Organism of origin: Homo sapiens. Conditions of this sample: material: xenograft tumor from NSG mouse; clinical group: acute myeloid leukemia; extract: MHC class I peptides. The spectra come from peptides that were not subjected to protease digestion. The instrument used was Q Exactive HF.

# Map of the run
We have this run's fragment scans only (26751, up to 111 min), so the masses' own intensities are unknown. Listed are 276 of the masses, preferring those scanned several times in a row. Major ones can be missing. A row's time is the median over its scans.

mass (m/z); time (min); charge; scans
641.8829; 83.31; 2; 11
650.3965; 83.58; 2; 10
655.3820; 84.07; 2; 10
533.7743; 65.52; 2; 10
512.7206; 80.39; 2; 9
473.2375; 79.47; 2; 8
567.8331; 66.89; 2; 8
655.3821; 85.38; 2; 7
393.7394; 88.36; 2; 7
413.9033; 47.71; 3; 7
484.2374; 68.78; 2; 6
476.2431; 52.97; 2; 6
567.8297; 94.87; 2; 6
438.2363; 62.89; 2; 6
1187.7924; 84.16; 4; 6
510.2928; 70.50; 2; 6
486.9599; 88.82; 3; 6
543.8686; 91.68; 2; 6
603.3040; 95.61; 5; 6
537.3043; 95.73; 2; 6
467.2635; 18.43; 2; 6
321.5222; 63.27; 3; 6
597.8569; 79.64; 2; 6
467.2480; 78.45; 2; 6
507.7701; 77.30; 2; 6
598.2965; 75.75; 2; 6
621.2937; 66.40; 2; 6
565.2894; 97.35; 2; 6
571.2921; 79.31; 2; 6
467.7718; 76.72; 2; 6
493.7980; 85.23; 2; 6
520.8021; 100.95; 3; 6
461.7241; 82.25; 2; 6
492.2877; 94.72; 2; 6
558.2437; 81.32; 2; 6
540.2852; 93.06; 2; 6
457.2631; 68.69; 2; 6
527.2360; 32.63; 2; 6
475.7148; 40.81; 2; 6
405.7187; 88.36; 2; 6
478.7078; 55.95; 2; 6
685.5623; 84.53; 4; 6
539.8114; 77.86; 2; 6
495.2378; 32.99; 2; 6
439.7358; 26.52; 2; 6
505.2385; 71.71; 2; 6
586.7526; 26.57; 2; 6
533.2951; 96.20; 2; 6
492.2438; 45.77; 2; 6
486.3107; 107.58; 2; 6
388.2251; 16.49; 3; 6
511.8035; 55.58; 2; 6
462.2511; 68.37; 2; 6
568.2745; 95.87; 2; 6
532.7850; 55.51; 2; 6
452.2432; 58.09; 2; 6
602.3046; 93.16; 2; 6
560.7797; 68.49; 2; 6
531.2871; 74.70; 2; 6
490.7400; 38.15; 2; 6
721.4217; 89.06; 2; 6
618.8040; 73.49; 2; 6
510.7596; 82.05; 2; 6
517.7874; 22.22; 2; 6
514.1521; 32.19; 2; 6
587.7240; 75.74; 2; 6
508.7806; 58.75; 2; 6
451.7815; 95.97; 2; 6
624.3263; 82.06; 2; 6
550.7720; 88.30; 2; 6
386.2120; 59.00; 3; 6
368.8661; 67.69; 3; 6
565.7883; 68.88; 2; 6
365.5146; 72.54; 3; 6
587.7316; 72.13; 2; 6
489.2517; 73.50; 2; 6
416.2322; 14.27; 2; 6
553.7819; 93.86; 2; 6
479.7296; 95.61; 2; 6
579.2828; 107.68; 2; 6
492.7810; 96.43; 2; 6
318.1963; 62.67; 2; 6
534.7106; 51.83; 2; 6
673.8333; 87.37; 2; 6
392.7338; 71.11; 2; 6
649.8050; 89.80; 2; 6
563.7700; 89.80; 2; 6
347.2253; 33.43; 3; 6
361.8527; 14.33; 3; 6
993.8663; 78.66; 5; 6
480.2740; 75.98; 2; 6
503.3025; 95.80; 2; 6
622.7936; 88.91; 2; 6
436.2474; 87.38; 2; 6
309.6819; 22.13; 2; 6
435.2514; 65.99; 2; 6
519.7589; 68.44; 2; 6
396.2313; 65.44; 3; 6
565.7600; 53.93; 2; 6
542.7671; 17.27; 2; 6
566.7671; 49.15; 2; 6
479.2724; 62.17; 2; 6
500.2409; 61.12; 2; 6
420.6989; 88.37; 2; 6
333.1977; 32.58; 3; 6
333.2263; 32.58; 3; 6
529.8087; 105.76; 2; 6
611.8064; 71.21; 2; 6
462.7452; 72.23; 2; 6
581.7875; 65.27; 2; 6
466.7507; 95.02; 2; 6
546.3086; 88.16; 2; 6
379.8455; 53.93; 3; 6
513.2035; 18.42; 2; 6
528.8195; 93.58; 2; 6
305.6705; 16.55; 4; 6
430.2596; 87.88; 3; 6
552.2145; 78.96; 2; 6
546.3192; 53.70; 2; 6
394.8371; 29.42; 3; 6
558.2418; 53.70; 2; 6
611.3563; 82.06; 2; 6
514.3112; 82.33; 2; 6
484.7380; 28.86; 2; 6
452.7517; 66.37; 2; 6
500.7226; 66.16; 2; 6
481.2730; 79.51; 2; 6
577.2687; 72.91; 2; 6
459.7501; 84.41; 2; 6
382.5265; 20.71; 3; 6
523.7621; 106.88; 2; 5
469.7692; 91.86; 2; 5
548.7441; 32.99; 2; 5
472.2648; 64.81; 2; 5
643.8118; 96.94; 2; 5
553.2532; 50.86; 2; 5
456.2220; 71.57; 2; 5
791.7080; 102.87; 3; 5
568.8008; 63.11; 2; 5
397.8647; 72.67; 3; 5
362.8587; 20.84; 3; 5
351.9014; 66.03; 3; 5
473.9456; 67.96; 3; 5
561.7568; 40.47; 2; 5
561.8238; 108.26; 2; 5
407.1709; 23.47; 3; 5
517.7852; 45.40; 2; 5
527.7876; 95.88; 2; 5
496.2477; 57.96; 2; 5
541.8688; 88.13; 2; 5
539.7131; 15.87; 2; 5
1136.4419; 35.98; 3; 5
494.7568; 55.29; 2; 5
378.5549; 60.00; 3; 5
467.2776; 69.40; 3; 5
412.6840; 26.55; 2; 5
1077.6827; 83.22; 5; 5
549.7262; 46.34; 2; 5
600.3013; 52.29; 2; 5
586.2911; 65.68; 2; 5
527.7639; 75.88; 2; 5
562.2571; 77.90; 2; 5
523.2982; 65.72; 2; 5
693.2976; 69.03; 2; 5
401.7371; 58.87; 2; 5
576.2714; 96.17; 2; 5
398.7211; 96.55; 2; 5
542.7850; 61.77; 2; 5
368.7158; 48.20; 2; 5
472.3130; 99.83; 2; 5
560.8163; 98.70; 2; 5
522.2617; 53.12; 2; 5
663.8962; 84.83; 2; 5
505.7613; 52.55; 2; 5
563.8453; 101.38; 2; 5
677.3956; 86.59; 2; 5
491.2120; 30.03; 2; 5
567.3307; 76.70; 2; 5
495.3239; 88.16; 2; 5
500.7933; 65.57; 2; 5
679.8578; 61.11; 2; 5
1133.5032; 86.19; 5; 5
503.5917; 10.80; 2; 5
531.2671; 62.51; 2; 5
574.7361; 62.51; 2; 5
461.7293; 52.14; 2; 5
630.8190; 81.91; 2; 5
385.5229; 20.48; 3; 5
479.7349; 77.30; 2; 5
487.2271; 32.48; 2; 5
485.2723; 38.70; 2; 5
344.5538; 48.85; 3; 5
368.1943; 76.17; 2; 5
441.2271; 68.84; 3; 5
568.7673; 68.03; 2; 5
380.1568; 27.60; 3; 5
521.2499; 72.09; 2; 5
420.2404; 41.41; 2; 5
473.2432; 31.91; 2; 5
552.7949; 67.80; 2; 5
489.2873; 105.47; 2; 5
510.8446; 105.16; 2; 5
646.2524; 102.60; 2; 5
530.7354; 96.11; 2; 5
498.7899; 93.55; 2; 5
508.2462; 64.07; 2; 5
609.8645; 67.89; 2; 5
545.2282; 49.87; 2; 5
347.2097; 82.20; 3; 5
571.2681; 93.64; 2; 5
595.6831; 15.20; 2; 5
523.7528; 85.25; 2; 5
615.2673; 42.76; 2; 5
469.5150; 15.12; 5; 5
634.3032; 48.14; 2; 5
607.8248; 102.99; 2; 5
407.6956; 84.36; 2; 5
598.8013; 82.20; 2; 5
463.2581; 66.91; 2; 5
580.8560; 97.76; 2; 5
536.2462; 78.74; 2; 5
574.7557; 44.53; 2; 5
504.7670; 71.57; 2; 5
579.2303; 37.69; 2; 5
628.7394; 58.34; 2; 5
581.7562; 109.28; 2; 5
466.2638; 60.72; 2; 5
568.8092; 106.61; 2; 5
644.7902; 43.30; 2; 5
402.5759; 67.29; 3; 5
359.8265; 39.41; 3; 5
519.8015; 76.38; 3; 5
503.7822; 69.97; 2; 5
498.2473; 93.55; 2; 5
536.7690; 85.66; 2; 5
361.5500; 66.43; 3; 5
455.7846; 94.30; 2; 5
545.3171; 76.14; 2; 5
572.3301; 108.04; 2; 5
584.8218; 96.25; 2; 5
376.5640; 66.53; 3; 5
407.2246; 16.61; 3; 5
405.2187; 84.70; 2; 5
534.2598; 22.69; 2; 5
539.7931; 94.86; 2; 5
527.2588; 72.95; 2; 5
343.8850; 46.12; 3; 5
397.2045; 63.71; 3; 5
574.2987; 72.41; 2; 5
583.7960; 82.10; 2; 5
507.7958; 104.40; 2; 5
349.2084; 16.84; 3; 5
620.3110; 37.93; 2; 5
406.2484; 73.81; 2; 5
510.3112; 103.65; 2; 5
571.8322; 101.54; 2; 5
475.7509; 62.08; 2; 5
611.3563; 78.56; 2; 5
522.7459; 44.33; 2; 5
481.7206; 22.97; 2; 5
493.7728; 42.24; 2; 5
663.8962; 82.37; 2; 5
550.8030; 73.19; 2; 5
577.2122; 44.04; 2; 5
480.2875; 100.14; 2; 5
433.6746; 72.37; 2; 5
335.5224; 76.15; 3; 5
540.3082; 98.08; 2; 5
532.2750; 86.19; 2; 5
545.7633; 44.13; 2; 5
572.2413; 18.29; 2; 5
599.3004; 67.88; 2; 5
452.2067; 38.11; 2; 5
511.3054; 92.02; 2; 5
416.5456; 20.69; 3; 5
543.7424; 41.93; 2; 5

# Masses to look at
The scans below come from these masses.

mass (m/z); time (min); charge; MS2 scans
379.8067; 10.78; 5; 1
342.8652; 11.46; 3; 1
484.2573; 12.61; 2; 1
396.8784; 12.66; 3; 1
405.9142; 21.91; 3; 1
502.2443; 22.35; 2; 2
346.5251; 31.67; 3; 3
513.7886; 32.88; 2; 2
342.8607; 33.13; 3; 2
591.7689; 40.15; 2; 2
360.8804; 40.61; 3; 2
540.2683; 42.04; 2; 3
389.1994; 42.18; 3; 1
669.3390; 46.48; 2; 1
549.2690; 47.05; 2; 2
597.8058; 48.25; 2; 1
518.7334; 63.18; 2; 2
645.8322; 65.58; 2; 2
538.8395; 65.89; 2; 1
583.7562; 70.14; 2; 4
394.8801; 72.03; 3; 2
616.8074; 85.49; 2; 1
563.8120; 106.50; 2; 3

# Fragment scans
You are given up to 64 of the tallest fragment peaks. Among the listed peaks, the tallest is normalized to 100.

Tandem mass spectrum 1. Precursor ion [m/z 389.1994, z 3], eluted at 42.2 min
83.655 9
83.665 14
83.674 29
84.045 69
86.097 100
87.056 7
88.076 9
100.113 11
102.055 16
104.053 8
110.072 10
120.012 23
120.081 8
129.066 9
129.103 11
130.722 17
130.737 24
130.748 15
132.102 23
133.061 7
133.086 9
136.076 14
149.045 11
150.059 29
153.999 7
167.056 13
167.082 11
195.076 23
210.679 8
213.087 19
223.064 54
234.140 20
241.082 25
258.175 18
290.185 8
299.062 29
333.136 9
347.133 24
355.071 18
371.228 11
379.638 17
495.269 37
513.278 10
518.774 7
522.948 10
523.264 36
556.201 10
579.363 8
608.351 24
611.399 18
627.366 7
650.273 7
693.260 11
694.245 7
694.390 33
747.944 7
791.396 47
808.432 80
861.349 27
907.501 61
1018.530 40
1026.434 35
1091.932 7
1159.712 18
Possible identities:
* EEVNDKRYL (confidence 99%)
Assignments: 86.097: imm L/I, 808.432: y6, 84.045: imm E-H2O, 907.501: y7, 1018.530: y8-H2O, 694.390: y5, 241.082: b2-H2O, 132.102: y1, 102.055: a1, 136.076: imm Y, 579.363: y4, 290.185: y4++, 87.056: imm N, 518.774: y8++

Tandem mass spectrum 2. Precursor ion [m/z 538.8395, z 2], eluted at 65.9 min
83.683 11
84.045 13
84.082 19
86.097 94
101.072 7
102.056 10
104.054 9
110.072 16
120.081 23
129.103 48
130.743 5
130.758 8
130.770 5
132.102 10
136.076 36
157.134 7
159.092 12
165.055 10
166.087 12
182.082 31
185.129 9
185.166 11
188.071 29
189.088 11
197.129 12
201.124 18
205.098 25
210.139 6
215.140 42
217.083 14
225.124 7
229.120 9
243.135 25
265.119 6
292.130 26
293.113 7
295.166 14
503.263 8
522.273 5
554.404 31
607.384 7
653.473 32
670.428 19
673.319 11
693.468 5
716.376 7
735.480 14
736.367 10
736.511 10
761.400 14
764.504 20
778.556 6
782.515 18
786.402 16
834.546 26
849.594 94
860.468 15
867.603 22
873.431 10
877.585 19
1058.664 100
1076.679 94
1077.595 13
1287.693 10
Possible identities:
* ELVKKIAIY (confidence 99%)
Assignments: 86.097: imm L/I, 1076.679: precursor, 215.140: a2, 136.076: imm Y, 182.082: y1, 834.546: y7, 243.135: b2, 764.504: b7-H2O, 877.585: b8-H2O, 84.082: imm K-NH3, 782.515: b7, 295.166: y2, 735.480: y6, 84.045: imm E-H2O, 102.056: a1, 607.384: y5, 225.124: b2-H2O, 693.468: b6-H2O

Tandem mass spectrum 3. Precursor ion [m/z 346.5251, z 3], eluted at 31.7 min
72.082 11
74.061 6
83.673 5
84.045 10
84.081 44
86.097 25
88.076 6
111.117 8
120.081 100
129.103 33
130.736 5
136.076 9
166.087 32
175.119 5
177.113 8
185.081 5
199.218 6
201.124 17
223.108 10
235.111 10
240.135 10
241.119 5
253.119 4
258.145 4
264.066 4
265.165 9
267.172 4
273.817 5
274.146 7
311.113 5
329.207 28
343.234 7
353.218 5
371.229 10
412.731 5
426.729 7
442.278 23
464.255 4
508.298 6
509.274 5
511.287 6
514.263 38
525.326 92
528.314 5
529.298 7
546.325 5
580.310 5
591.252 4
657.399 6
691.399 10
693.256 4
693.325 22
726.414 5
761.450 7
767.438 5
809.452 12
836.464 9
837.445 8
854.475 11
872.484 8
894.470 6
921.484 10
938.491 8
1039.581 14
Possible identities:
* KEIGTKQSF (confidence 99%)
Assignments: 120.081: imm F, 84.081: imm K-NH3, 166.087: y1, 86.097: imm L/I, 854.475: b8-H2O, 235.111: y2-H2O, 84.045: imm E-H2O, 240.135: b2-H2O, 371.229: b3, 177.113: b3-H2O++, 872.484: b8, 343.234: a3, 529.298: b5, 511.287: b5-H2O, 74.061: imm T, 657.399: b6, 241.119: b2-NH3, 353.218: b3-H2O, 767.438: b7-H2O, 509.274: y4, 258.145: b2, 253.119: y2

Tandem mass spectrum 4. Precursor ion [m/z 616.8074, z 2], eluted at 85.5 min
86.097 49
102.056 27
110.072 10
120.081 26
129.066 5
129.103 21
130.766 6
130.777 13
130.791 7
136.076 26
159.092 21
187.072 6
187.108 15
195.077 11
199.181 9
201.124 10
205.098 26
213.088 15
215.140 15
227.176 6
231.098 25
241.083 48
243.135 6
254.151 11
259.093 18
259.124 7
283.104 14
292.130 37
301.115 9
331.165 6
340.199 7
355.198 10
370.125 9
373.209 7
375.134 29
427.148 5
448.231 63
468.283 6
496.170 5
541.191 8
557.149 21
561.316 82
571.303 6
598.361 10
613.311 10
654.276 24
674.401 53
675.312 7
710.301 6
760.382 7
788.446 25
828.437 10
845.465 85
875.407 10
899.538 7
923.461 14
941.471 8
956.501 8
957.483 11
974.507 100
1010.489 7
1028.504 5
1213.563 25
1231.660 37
Possible identities: none found
Part of the spectrum fits: EEEGNLLRSW/2 at m/z 616.80, with 205.098: y1, 259.093: b2, 292.130: y2, 448.231: y3, 561.316: y4, 674.401: y5, 788.446: y6, 845.465: y7, 941.471: b8, 974.507: y8, 1028.504: b9

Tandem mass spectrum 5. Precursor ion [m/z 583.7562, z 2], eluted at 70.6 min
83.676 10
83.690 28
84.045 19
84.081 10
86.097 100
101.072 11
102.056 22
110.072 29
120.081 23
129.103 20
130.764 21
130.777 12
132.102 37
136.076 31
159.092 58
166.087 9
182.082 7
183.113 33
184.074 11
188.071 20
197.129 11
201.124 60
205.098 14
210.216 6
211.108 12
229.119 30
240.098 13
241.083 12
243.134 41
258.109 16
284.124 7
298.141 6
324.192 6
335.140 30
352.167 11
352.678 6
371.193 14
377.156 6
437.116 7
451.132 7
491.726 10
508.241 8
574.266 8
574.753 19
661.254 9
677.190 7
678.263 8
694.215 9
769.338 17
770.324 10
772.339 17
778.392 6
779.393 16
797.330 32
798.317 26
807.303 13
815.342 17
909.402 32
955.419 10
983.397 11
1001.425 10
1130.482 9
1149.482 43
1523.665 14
Possible identities:
* QEHGPEHWF (confidence 99%)
Assignments: 159.092: imm W, 909.402: y7, 797.330: b7-H2O, 110.072: imm H, 798.317: b7-NH3, 120.081: imm F, 102.056: imm E, 84.045: imm E-H2O, 574.753: precursor-H2O++, 772.339: y6, 815.342: b7, 258.109: b2, 240.098: b2-H2O, 241.083: b2-NH3, 101.072: a1, 352.167: y2, 1001.425: b8, 166.087: y1, 661.254: b6-NH3, 284.124: int GPE, 377.156: b3-H2O

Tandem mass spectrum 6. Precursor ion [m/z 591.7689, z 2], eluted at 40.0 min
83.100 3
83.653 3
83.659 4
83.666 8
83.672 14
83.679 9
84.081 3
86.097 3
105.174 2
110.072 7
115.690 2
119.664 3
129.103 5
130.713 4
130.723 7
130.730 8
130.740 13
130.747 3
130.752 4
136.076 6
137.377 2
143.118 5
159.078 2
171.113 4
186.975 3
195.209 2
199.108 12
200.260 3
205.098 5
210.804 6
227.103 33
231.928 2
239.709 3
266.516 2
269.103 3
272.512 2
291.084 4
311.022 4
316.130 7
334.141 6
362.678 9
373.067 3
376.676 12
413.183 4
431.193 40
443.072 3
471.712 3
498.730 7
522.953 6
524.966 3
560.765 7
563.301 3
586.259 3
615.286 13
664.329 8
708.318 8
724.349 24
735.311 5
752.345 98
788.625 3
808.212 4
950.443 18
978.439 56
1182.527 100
Possible identities:
* RENNTHPEW (confidence 98%)
Assignments: 1182.527: precursor, 752.345: b6, 978.439: b8, 431.193: y3, 724.349: a6, 950.443: a8, 615.286: b5, 376.676: b6++, 110.072: imm H, 316.130: y2-H2O, 334.141: y2, 205.098: y1, 413.183: y3-H2O

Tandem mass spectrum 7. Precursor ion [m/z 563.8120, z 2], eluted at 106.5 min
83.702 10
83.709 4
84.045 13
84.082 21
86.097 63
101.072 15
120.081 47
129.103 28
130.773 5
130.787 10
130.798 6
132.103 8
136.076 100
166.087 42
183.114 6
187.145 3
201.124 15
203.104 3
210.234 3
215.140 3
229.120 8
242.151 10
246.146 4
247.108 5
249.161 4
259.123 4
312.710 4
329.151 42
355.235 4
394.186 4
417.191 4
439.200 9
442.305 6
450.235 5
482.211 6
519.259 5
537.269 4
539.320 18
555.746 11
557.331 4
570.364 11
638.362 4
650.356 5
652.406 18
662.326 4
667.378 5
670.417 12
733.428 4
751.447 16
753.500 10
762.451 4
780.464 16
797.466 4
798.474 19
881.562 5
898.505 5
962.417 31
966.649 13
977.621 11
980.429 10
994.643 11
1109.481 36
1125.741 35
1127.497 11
Possible identities:
* EVKSLIQYF (confidence 99%)
Assignments: 136.076: imm Y, 86.097: imm L/I, 120.081: imm F, 166.087: y1, 329.151: y2, 84.082: imm K-NH3, 798.474: b7, 539.320: b5-H2O, 652.406: b6-H2O, 780.464: b7-H2O, 101.072: imm Q, 201.124: a2, 84.045: imm E-H2O, 670.417: b6, 242.151: int IQ, 439.200: y3-H2O, 229.120: b2, 442.305: int KSLI, 898.505: y7, 557.331: b5, 355.235: int LIQ

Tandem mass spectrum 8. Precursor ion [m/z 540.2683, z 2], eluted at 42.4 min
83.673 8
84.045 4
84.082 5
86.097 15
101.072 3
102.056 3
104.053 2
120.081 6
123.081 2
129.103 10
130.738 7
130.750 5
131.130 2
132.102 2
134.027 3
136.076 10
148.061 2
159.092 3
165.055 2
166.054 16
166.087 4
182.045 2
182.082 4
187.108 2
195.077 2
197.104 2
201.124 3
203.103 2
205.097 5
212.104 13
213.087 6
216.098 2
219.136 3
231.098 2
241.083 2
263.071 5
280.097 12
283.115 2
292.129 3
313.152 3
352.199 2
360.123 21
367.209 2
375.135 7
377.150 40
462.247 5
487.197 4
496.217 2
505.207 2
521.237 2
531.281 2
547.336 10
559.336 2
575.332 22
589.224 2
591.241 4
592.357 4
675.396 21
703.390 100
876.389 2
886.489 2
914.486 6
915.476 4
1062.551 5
Possible identities:
* GRTFIQPNM(ox) (confidence 99%)
Assignments: 703.390: b6, 377.150: y3, 575.332: b5, 675.396: a6, 360.123: y3-NH3, 166.054: y1, 86.097: imm L/I, 212.104: int PN, 280.097: y2, 547.336: a5, 914.486: b8, 120.081: imm F, 462.247: b4, 263.071: y2-NH3, 84.045: imm Q-NH3, 487.197: y4-H2O, 101.072: imm Q, 102.056: y1-CH4SO, 313.152: y3-CH4SO, 104.053: imm M, 505.207: y4, 197.104: b2-NH3, 886.489: a8, 216.098: y2-CH4SO, 352.199: b6++

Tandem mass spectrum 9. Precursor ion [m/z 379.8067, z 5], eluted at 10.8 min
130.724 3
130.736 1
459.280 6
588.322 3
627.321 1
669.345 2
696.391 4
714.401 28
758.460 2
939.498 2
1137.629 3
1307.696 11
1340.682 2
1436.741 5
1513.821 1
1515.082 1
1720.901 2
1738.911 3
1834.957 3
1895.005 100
Possible identities:
* RRLEQRQQPDEQRR (confidence 90%)
Assignments: 1895.005: precursor, 1307.696: b10, 459.280: y3, 1436.741: b11, 1738.911: y13, 588.322: y4, 1340.682: y10, 1720.901: b13

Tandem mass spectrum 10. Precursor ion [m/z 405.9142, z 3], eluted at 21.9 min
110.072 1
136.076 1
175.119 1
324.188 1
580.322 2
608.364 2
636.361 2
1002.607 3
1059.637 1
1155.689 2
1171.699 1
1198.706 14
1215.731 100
Possible identities:
* GRISERLKTR (confidence 60%)
Assignments: 1215.731: precursor, 1002.607: y8, 608.364: precursor++, 175.119: y1

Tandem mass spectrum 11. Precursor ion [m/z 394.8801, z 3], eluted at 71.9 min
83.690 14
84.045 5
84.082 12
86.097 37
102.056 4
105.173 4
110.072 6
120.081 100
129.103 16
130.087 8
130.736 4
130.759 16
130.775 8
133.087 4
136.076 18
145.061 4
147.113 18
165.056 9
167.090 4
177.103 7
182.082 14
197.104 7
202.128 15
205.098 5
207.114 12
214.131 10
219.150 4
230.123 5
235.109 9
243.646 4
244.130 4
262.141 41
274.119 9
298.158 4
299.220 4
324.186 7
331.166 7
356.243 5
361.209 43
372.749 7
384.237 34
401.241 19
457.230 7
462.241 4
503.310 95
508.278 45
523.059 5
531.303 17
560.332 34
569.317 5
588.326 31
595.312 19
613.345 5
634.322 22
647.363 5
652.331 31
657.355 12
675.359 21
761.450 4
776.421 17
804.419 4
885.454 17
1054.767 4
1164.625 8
Possible identities:
* GRIGFGSFVDK (confidence 99%)
Assignments: 120.081: imm F, 503.310: a5, 508.278: y4, 361.209: y3, 262.141: y2, 86.097: imm L/I, 560.332: a6, 384.237: b4, 588.326: b6, 652.331: y6, 634.322: y6-H2O, 675.359: b7, 595.312: y5, 147.113: y1, 531.303: b5, 129.103: y1-H2O, 84.082: imm K-NH3, 657.355: b7-H2O, 207.114: int SF-CO, 214.131: b2, 235.109: int SF, 130.087: y1-NH3, 177.103: int GF-CO, 197.104: b2-NH3, 205.098: int GF, 356.243: a4, 647.363: a7, 804.419: b8-H2O, 244.130: y2-H2O, 299.220: a3, 298.158: y5++, 145.061: int GS

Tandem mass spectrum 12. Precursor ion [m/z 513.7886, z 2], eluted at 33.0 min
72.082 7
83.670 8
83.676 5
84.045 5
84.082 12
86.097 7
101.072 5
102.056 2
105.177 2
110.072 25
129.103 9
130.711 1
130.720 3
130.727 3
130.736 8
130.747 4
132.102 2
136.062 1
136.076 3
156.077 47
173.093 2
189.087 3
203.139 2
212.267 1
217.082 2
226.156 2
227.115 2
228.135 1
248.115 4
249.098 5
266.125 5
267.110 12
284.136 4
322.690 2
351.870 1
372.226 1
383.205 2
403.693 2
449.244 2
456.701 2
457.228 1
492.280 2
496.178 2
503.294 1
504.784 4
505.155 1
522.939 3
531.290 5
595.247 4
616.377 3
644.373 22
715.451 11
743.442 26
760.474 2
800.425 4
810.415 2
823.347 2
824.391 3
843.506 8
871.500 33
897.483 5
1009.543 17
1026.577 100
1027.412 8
Possible identities:
* SRSSILVQH (confidence 99%)
Assignments: 1026.577: precursor, 156.077: y1, 871.500: b8, 743.442: b7, 110.072: imm H, 644.373: b6, 267.110: y2-NH3, 715.451: a7, 843.506: a8, 86.097: imm L/I, 72.082: imm V, 531.290: b5, 266.125: y2-H2O, 101.072: imm Q, 84.045: imm Q-NH3, 284.136: y2, 504.784: precursor-H2O++, 616.377: a6, 383.205: y3, 322.690: b6++, 227.115: b2-NH3, 503.294: a5, 372.226: b7++, 228.135: int VQ

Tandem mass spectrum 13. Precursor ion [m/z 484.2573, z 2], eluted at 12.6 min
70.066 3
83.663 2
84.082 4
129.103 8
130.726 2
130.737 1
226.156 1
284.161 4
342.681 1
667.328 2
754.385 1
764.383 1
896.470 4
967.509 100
Possible identities:
* GRDQARPPA (confidence 90%)
Assignments: 967.509: precursor, 284.161: y3, 70.066: imm P, 667.328: b6-NH3, 342.681: b6++, 764.383: b7-NH3, 754.385: y7

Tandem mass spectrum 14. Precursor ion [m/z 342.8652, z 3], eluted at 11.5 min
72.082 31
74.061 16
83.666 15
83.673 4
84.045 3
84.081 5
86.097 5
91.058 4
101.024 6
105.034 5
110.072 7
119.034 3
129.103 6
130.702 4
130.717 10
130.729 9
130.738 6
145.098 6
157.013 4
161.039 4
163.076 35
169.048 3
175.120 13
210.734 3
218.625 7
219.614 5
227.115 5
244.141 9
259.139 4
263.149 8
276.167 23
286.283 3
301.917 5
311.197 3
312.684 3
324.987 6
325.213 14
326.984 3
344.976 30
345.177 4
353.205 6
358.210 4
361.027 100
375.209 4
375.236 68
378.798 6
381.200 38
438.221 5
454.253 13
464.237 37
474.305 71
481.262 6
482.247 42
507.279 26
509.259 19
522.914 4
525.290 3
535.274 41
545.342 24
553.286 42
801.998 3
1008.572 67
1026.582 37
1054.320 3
Possible identities:
* SRHTAVVTR (confidence 99%)
Assignments: 474.305: y4, 375.236: y3, 482.247: b4, 553.286: b5, 535.274: b5-H2O, 381.200: b3, 1026.582: precursor, 464.237: b4-H2O, 72.082: imm V, 545.342: y5, 276.167: y2, 74.061: imm T, 175.120: y1, 454.253: a4, 244.141: b2, 110.072: imm H, 353.205: a3, 227.115: b2-NH3, 259.139: y2-NH3, 358.210: y3-NH3, 525.290: a5

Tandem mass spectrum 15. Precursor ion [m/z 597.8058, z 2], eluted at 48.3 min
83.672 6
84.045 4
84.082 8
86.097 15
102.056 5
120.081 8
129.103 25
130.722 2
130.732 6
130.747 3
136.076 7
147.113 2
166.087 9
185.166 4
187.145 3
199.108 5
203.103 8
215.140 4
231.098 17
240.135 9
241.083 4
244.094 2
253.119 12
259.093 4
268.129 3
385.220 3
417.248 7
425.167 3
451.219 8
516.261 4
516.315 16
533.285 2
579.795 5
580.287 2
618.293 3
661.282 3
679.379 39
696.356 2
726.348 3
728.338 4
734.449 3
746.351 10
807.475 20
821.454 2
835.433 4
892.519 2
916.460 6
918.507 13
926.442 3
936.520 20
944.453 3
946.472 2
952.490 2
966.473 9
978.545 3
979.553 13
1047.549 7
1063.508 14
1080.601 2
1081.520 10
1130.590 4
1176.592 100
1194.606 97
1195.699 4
Possible identities:
* EEEKYVREL (confidence 99%)
Assignments: 1194.606: precursor, 679.379: y5, 936.520: y7, 807.475: y6, 231.098: a2, 516.315: y4, 86.097: imm L/I, 1063.508: b8, 918.507: y7-H2O, 84.082: imm K-NH3, 1047.549: y8-H2O, 136.076: imm Y, 417.248: y3, 916.460: b7-H2O, 102.056: a1, 241.083: b2-H2O, 84.045: imm E-H2O, 259.093: b2, 385.220: int VRE, 661.282: b5-H2O, 533.285: y8++
Likely interfering peptide: TEMKQGAPTSF/2 at m/z 598.78, with 166.087: y1, 253.119: y2, 451.219: y4, 618.293: b5, 746.351: b7, 835.433: y8, 944.453: b9, 966.473: y9

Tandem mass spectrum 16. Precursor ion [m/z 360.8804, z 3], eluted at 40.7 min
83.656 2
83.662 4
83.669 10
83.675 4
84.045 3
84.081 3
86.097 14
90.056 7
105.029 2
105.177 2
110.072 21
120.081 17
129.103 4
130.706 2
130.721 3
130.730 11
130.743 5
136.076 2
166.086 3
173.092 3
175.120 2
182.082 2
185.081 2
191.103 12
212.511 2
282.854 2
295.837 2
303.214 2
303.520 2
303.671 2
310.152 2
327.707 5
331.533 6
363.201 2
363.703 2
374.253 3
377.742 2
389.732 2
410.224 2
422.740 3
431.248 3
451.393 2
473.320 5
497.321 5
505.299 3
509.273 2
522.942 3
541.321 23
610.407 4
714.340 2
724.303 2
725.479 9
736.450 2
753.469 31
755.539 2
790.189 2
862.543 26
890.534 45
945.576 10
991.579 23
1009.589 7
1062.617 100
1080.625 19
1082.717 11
Possible identities:
* RRLDLVHTA (confidence 98%)
Assignments: 890.534: b7, 753.469: b6, 862.543: a7, 991.579: b8, 541.321: b4, 110.072: imm H, 1080.625: precursor, 86.097: imm L/I, 191.103: y2, 725.479: a6, 90.056: y1, 327.707: b5++, 173.092: y2-H2O, 736.450: b6-NH3, 310.152: y3-H2O
Likely interfering peptide: NRILLVAKR/3 at m/z 361.58, with 175.120: y1, 303.214: y2, 374.253: y3, 473.320: y4, 497.321: b4, 610.407: b5

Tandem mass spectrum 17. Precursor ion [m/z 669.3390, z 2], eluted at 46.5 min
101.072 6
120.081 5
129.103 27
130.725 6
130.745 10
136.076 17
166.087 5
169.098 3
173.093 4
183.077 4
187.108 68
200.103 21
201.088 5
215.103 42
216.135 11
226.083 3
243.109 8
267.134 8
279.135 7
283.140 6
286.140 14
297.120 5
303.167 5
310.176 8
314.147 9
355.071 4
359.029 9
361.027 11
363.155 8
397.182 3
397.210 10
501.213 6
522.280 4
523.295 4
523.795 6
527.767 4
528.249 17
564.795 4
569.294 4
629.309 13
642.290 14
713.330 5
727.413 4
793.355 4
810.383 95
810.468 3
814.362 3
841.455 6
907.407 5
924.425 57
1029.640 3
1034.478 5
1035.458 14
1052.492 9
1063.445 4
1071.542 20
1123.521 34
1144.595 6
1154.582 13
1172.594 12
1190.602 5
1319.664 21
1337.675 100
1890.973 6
Possible identities:
* AEERKLNTETF (confidence 90%)
Assignments: 1337.675: precursor, 1071.542: b9, 1154.582: b10-H2O, 1172.594: b10, 267.134: y2, 1144.595: a10, 841.455: b7, 166.087: y1, 120.081: imm F, 201.088: b2, 173.093: a2, 727.413: b6, 183.077: b2-H2O, 527.767: b9-NH3++
Likely interfering peptide: DVAQNPANMSKY/2 at m/z 669.31, with 215.103: b2, 286.140: b3, 310.176: y2, 397.210: y3, 528.249: y4, 642.290: y5, 713.330: y6, 810.383: y7, 924.425: y8, 1052.492: y9, 1123.521: y10

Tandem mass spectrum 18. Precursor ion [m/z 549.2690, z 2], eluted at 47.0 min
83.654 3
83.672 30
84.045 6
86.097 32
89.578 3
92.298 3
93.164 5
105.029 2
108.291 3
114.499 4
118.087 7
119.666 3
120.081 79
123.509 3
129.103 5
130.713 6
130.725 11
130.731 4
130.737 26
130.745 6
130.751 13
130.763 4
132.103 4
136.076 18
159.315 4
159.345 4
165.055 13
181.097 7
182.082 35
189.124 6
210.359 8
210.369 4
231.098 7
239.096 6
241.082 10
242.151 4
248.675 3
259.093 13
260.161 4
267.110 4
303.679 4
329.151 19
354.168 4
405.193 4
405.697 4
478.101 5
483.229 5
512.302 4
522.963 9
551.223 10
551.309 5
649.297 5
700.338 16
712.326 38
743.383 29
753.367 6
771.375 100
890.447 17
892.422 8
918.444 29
Possible identities: unknown

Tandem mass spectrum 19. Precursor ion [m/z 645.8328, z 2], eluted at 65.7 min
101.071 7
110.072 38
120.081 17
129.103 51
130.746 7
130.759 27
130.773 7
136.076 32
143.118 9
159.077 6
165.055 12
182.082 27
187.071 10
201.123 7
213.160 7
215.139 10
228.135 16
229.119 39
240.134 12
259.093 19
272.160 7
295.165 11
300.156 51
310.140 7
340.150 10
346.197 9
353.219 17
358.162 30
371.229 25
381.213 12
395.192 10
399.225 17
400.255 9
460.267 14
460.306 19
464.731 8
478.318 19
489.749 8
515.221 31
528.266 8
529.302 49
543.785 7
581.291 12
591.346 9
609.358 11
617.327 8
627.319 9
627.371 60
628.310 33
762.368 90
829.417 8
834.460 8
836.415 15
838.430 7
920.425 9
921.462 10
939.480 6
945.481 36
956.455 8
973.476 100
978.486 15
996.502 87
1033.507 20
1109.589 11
Possible identities:
* SAKIEPPDTGLY (confidence 98%)
Assignments: 762.368: y7, 996.502: b10, 529.302: b5, 136.076: imm Y, 182.082: y1, 371.229: int KIE, 353.219: int KIE-H2O, 978.486: b10-H2O, 581.291: int PPDTGL, 1109.589: b11, 295.165: y2, 921.462: b9-H2O, 400.255: b4, 489.749: b10-H2O++, 272.160: int TGL, 838.430: b8, 310.140: int PPD, 939.480: b9, 159.077: b2

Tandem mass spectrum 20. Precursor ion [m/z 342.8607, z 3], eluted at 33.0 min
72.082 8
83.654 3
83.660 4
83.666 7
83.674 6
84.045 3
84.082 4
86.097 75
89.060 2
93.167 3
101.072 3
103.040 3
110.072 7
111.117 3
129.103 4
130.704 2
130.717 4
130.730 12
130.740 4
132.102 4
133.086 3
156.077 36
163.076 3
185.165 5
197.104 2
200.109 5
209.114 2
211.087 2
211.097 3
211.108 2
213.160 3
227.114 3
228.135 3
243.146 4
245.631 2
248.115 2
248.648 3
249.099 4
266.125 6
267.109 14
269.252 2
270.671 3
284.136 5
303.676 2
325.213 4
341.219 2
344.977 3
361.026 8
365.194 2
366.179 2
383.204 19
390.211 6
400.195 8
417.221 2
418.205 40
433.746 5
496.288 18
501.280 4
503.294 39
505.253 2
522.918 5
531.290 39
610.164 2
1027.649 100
The same neutral mass as scan 12, at another charge and at about the same time. Recurring here: that scan's b5, y1, y2 and y3.
Possible identities:
* SRSSILVQH (confidence 99%)
Assignments: 86.097: imm L/I, 418.205: b4, 503.294: a5, 531.290: b5, 156.077: y1, 383.204: y3, 496.288: y4, 267.109: y2-NH3, 72.082: imm V, 400.195: b4-H2O, 110.072: imm H, 266.125: y2-H2O, 390.211: a4, 284.136: y2, 185.165: int LV-CO, 248.648: y4++, 101.072: imm Q, 213.160: int LV, 228.135: int VQ, 227.114: b2-NH3, 84.045: imm Q-NH3, 341.219: int LVQ, 365.194: y3-H2O, 366.179: y3-NH3

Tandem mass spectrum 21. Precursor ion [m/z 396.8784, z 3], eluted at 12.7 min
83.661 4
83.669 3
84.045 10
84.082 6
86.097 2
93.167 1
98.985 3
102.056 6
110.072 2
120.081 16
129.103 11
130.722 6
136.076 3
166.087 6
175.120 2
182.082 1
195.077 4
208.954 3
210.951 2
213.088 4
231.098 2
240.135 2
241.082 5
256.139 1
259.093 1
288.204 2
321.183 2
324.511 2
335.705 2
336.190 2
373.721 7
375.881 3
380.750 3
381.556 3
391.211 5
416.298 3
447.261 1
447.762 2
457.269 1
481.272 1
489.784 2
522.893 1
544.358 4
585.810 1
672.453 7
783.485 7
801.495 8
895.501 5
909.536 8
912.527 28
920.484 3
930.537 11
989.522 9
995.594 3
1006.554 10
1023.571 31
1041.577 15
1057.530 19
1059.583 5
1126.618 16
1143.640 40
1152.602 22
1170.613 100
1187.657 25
Possible identities:
* EEEEKQKRL (confidence 99%)
Assignments: 912.527: y7-H2O, 1057.530: b8, 1041.577: y8-H2O, 930.537: y7, 84.045: imm E-H2O, 801.495: y6, 783.485: y6-H2O, 672.453: y5, 102.056: a1, 84.082: imm K-NH3, 241.082: b2-H2O, 1059.583: y8, 544.358: y4, 416.298: y3, 86.097: imm L/I, 288.204: y2, 231.098: a2, 259.093: b2

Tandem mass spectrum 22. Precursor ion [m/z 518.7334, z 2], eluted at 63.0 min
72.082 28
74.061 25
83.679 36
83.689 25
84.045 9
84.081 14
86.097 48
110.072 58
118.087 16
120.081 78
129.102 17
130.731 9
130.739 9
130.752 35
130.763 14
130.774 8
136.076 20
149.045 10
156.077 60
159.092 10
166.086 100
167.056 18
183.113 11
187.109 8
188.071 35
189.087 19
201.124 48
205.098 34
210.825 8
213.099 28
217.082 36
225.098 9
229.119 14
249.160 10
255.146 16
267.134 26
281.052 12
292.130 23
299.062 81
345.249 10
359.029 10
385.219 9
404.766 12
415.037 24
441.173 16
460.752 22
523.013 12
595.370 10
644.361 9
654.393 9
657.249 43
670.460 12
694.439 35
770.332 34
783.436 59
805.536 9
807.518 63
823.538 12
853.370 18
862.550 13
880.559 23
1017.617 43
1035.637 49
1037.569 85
Possible identities:
* SESHTDLTF (confidence 99%)
Assignments: 166.086: y1, 120.081: imm F, 110.072: imm H, 86.097: imm L/I, 657.249: b6, 217.082: b2, 770.332: b7, 267.134: y2, 74.061: imm T, 189.087: a2, 853.370: b8-H2O, 441.173: b4, 84.045: imm E-H2O
Likely interfering peptide: EVIVRIIGH/2 at m/z 518.32, with 156.077: y1, 213.099: y2, 229.119: b2, 595.370: y5, 694.439: y6, 807.518: y7, 823.538: b7, 880.559: b8

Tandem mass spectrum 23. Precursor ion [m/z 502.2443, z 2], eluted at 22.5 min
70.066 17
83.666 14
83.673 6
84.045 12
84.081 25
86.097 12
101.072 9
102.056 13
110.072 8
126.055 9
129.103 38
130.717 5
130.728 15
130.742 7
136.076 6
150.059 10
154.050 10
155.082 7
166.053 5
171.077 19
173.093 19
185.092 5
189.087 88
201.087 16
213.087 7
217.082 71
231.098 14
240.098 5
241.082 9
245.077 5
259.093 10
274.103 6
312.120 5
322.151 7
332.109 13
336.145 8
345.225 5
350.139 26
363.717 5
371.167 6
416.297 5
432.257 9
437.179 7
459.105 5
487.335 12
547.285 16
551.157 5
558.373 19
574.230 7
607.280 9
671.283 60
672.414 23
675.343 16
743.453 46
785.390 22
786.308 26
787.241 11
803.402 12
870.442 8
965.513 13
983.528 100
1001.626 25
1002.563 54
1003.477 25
Possible identities:
* AEQQDSGRL (confidence 90%)
Assignments: 1003.477: precursor, 785.390: y7-H2O, 173.093: a2, 547.285: y5, 675.343: y6, 201.087: b2, 102.056: imm E, 86.097: imm L/I, 84.045: imm E-H2O, 803.402: y7, 101.072: imm Q, 432.257: y4, 312.120: b3-NH3, 345.225: y3
Likely interfering peptide: EEANAARKL/2 at m/z 501.27, with 259.093: b2, 416.297: y3, 487.335: y4, 558.373: y5, 672.414: y6, 743.453: y7, 870.442: b8

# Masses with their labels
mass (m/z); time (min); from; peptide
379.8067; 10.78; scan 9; RRLEQRQQPDEQRR
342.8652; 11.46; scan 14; SRHTAVVTR
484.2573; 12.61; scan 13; GRDQARPPA
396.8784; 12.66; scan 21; EEEEKQKRL
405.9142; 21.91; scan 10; GRISERLKTR (uncertain)
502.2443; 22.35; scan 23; AEQQDSGRL
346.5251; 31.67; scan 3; KEIGTKQSF
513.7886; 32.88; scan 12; SRSSILVQH
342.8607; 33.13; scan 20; SRSSILVQH
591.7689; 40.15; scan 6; RENNTHPEW
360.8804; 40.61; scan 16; RRLDLVHTA
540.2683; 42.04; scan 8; GRTFIQPNM(ox)
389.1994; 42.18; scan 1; EEVNDKRYL
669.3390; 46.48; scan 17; AEERKLNTETF
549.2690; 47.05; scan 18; not assigned
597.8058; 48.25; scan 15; EEEKYVREL
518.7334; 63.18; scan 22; SESHTDLTF
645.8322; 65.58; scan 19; SAKIEPPDTGLY
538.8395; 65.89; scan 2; ELVKKIAIY
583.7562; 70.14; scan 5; QEHGPEHWF
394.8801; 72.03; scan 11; GRIGFGSFVDK
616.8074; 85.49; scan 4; not assigned
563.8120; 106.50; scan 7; EVKSLIQYF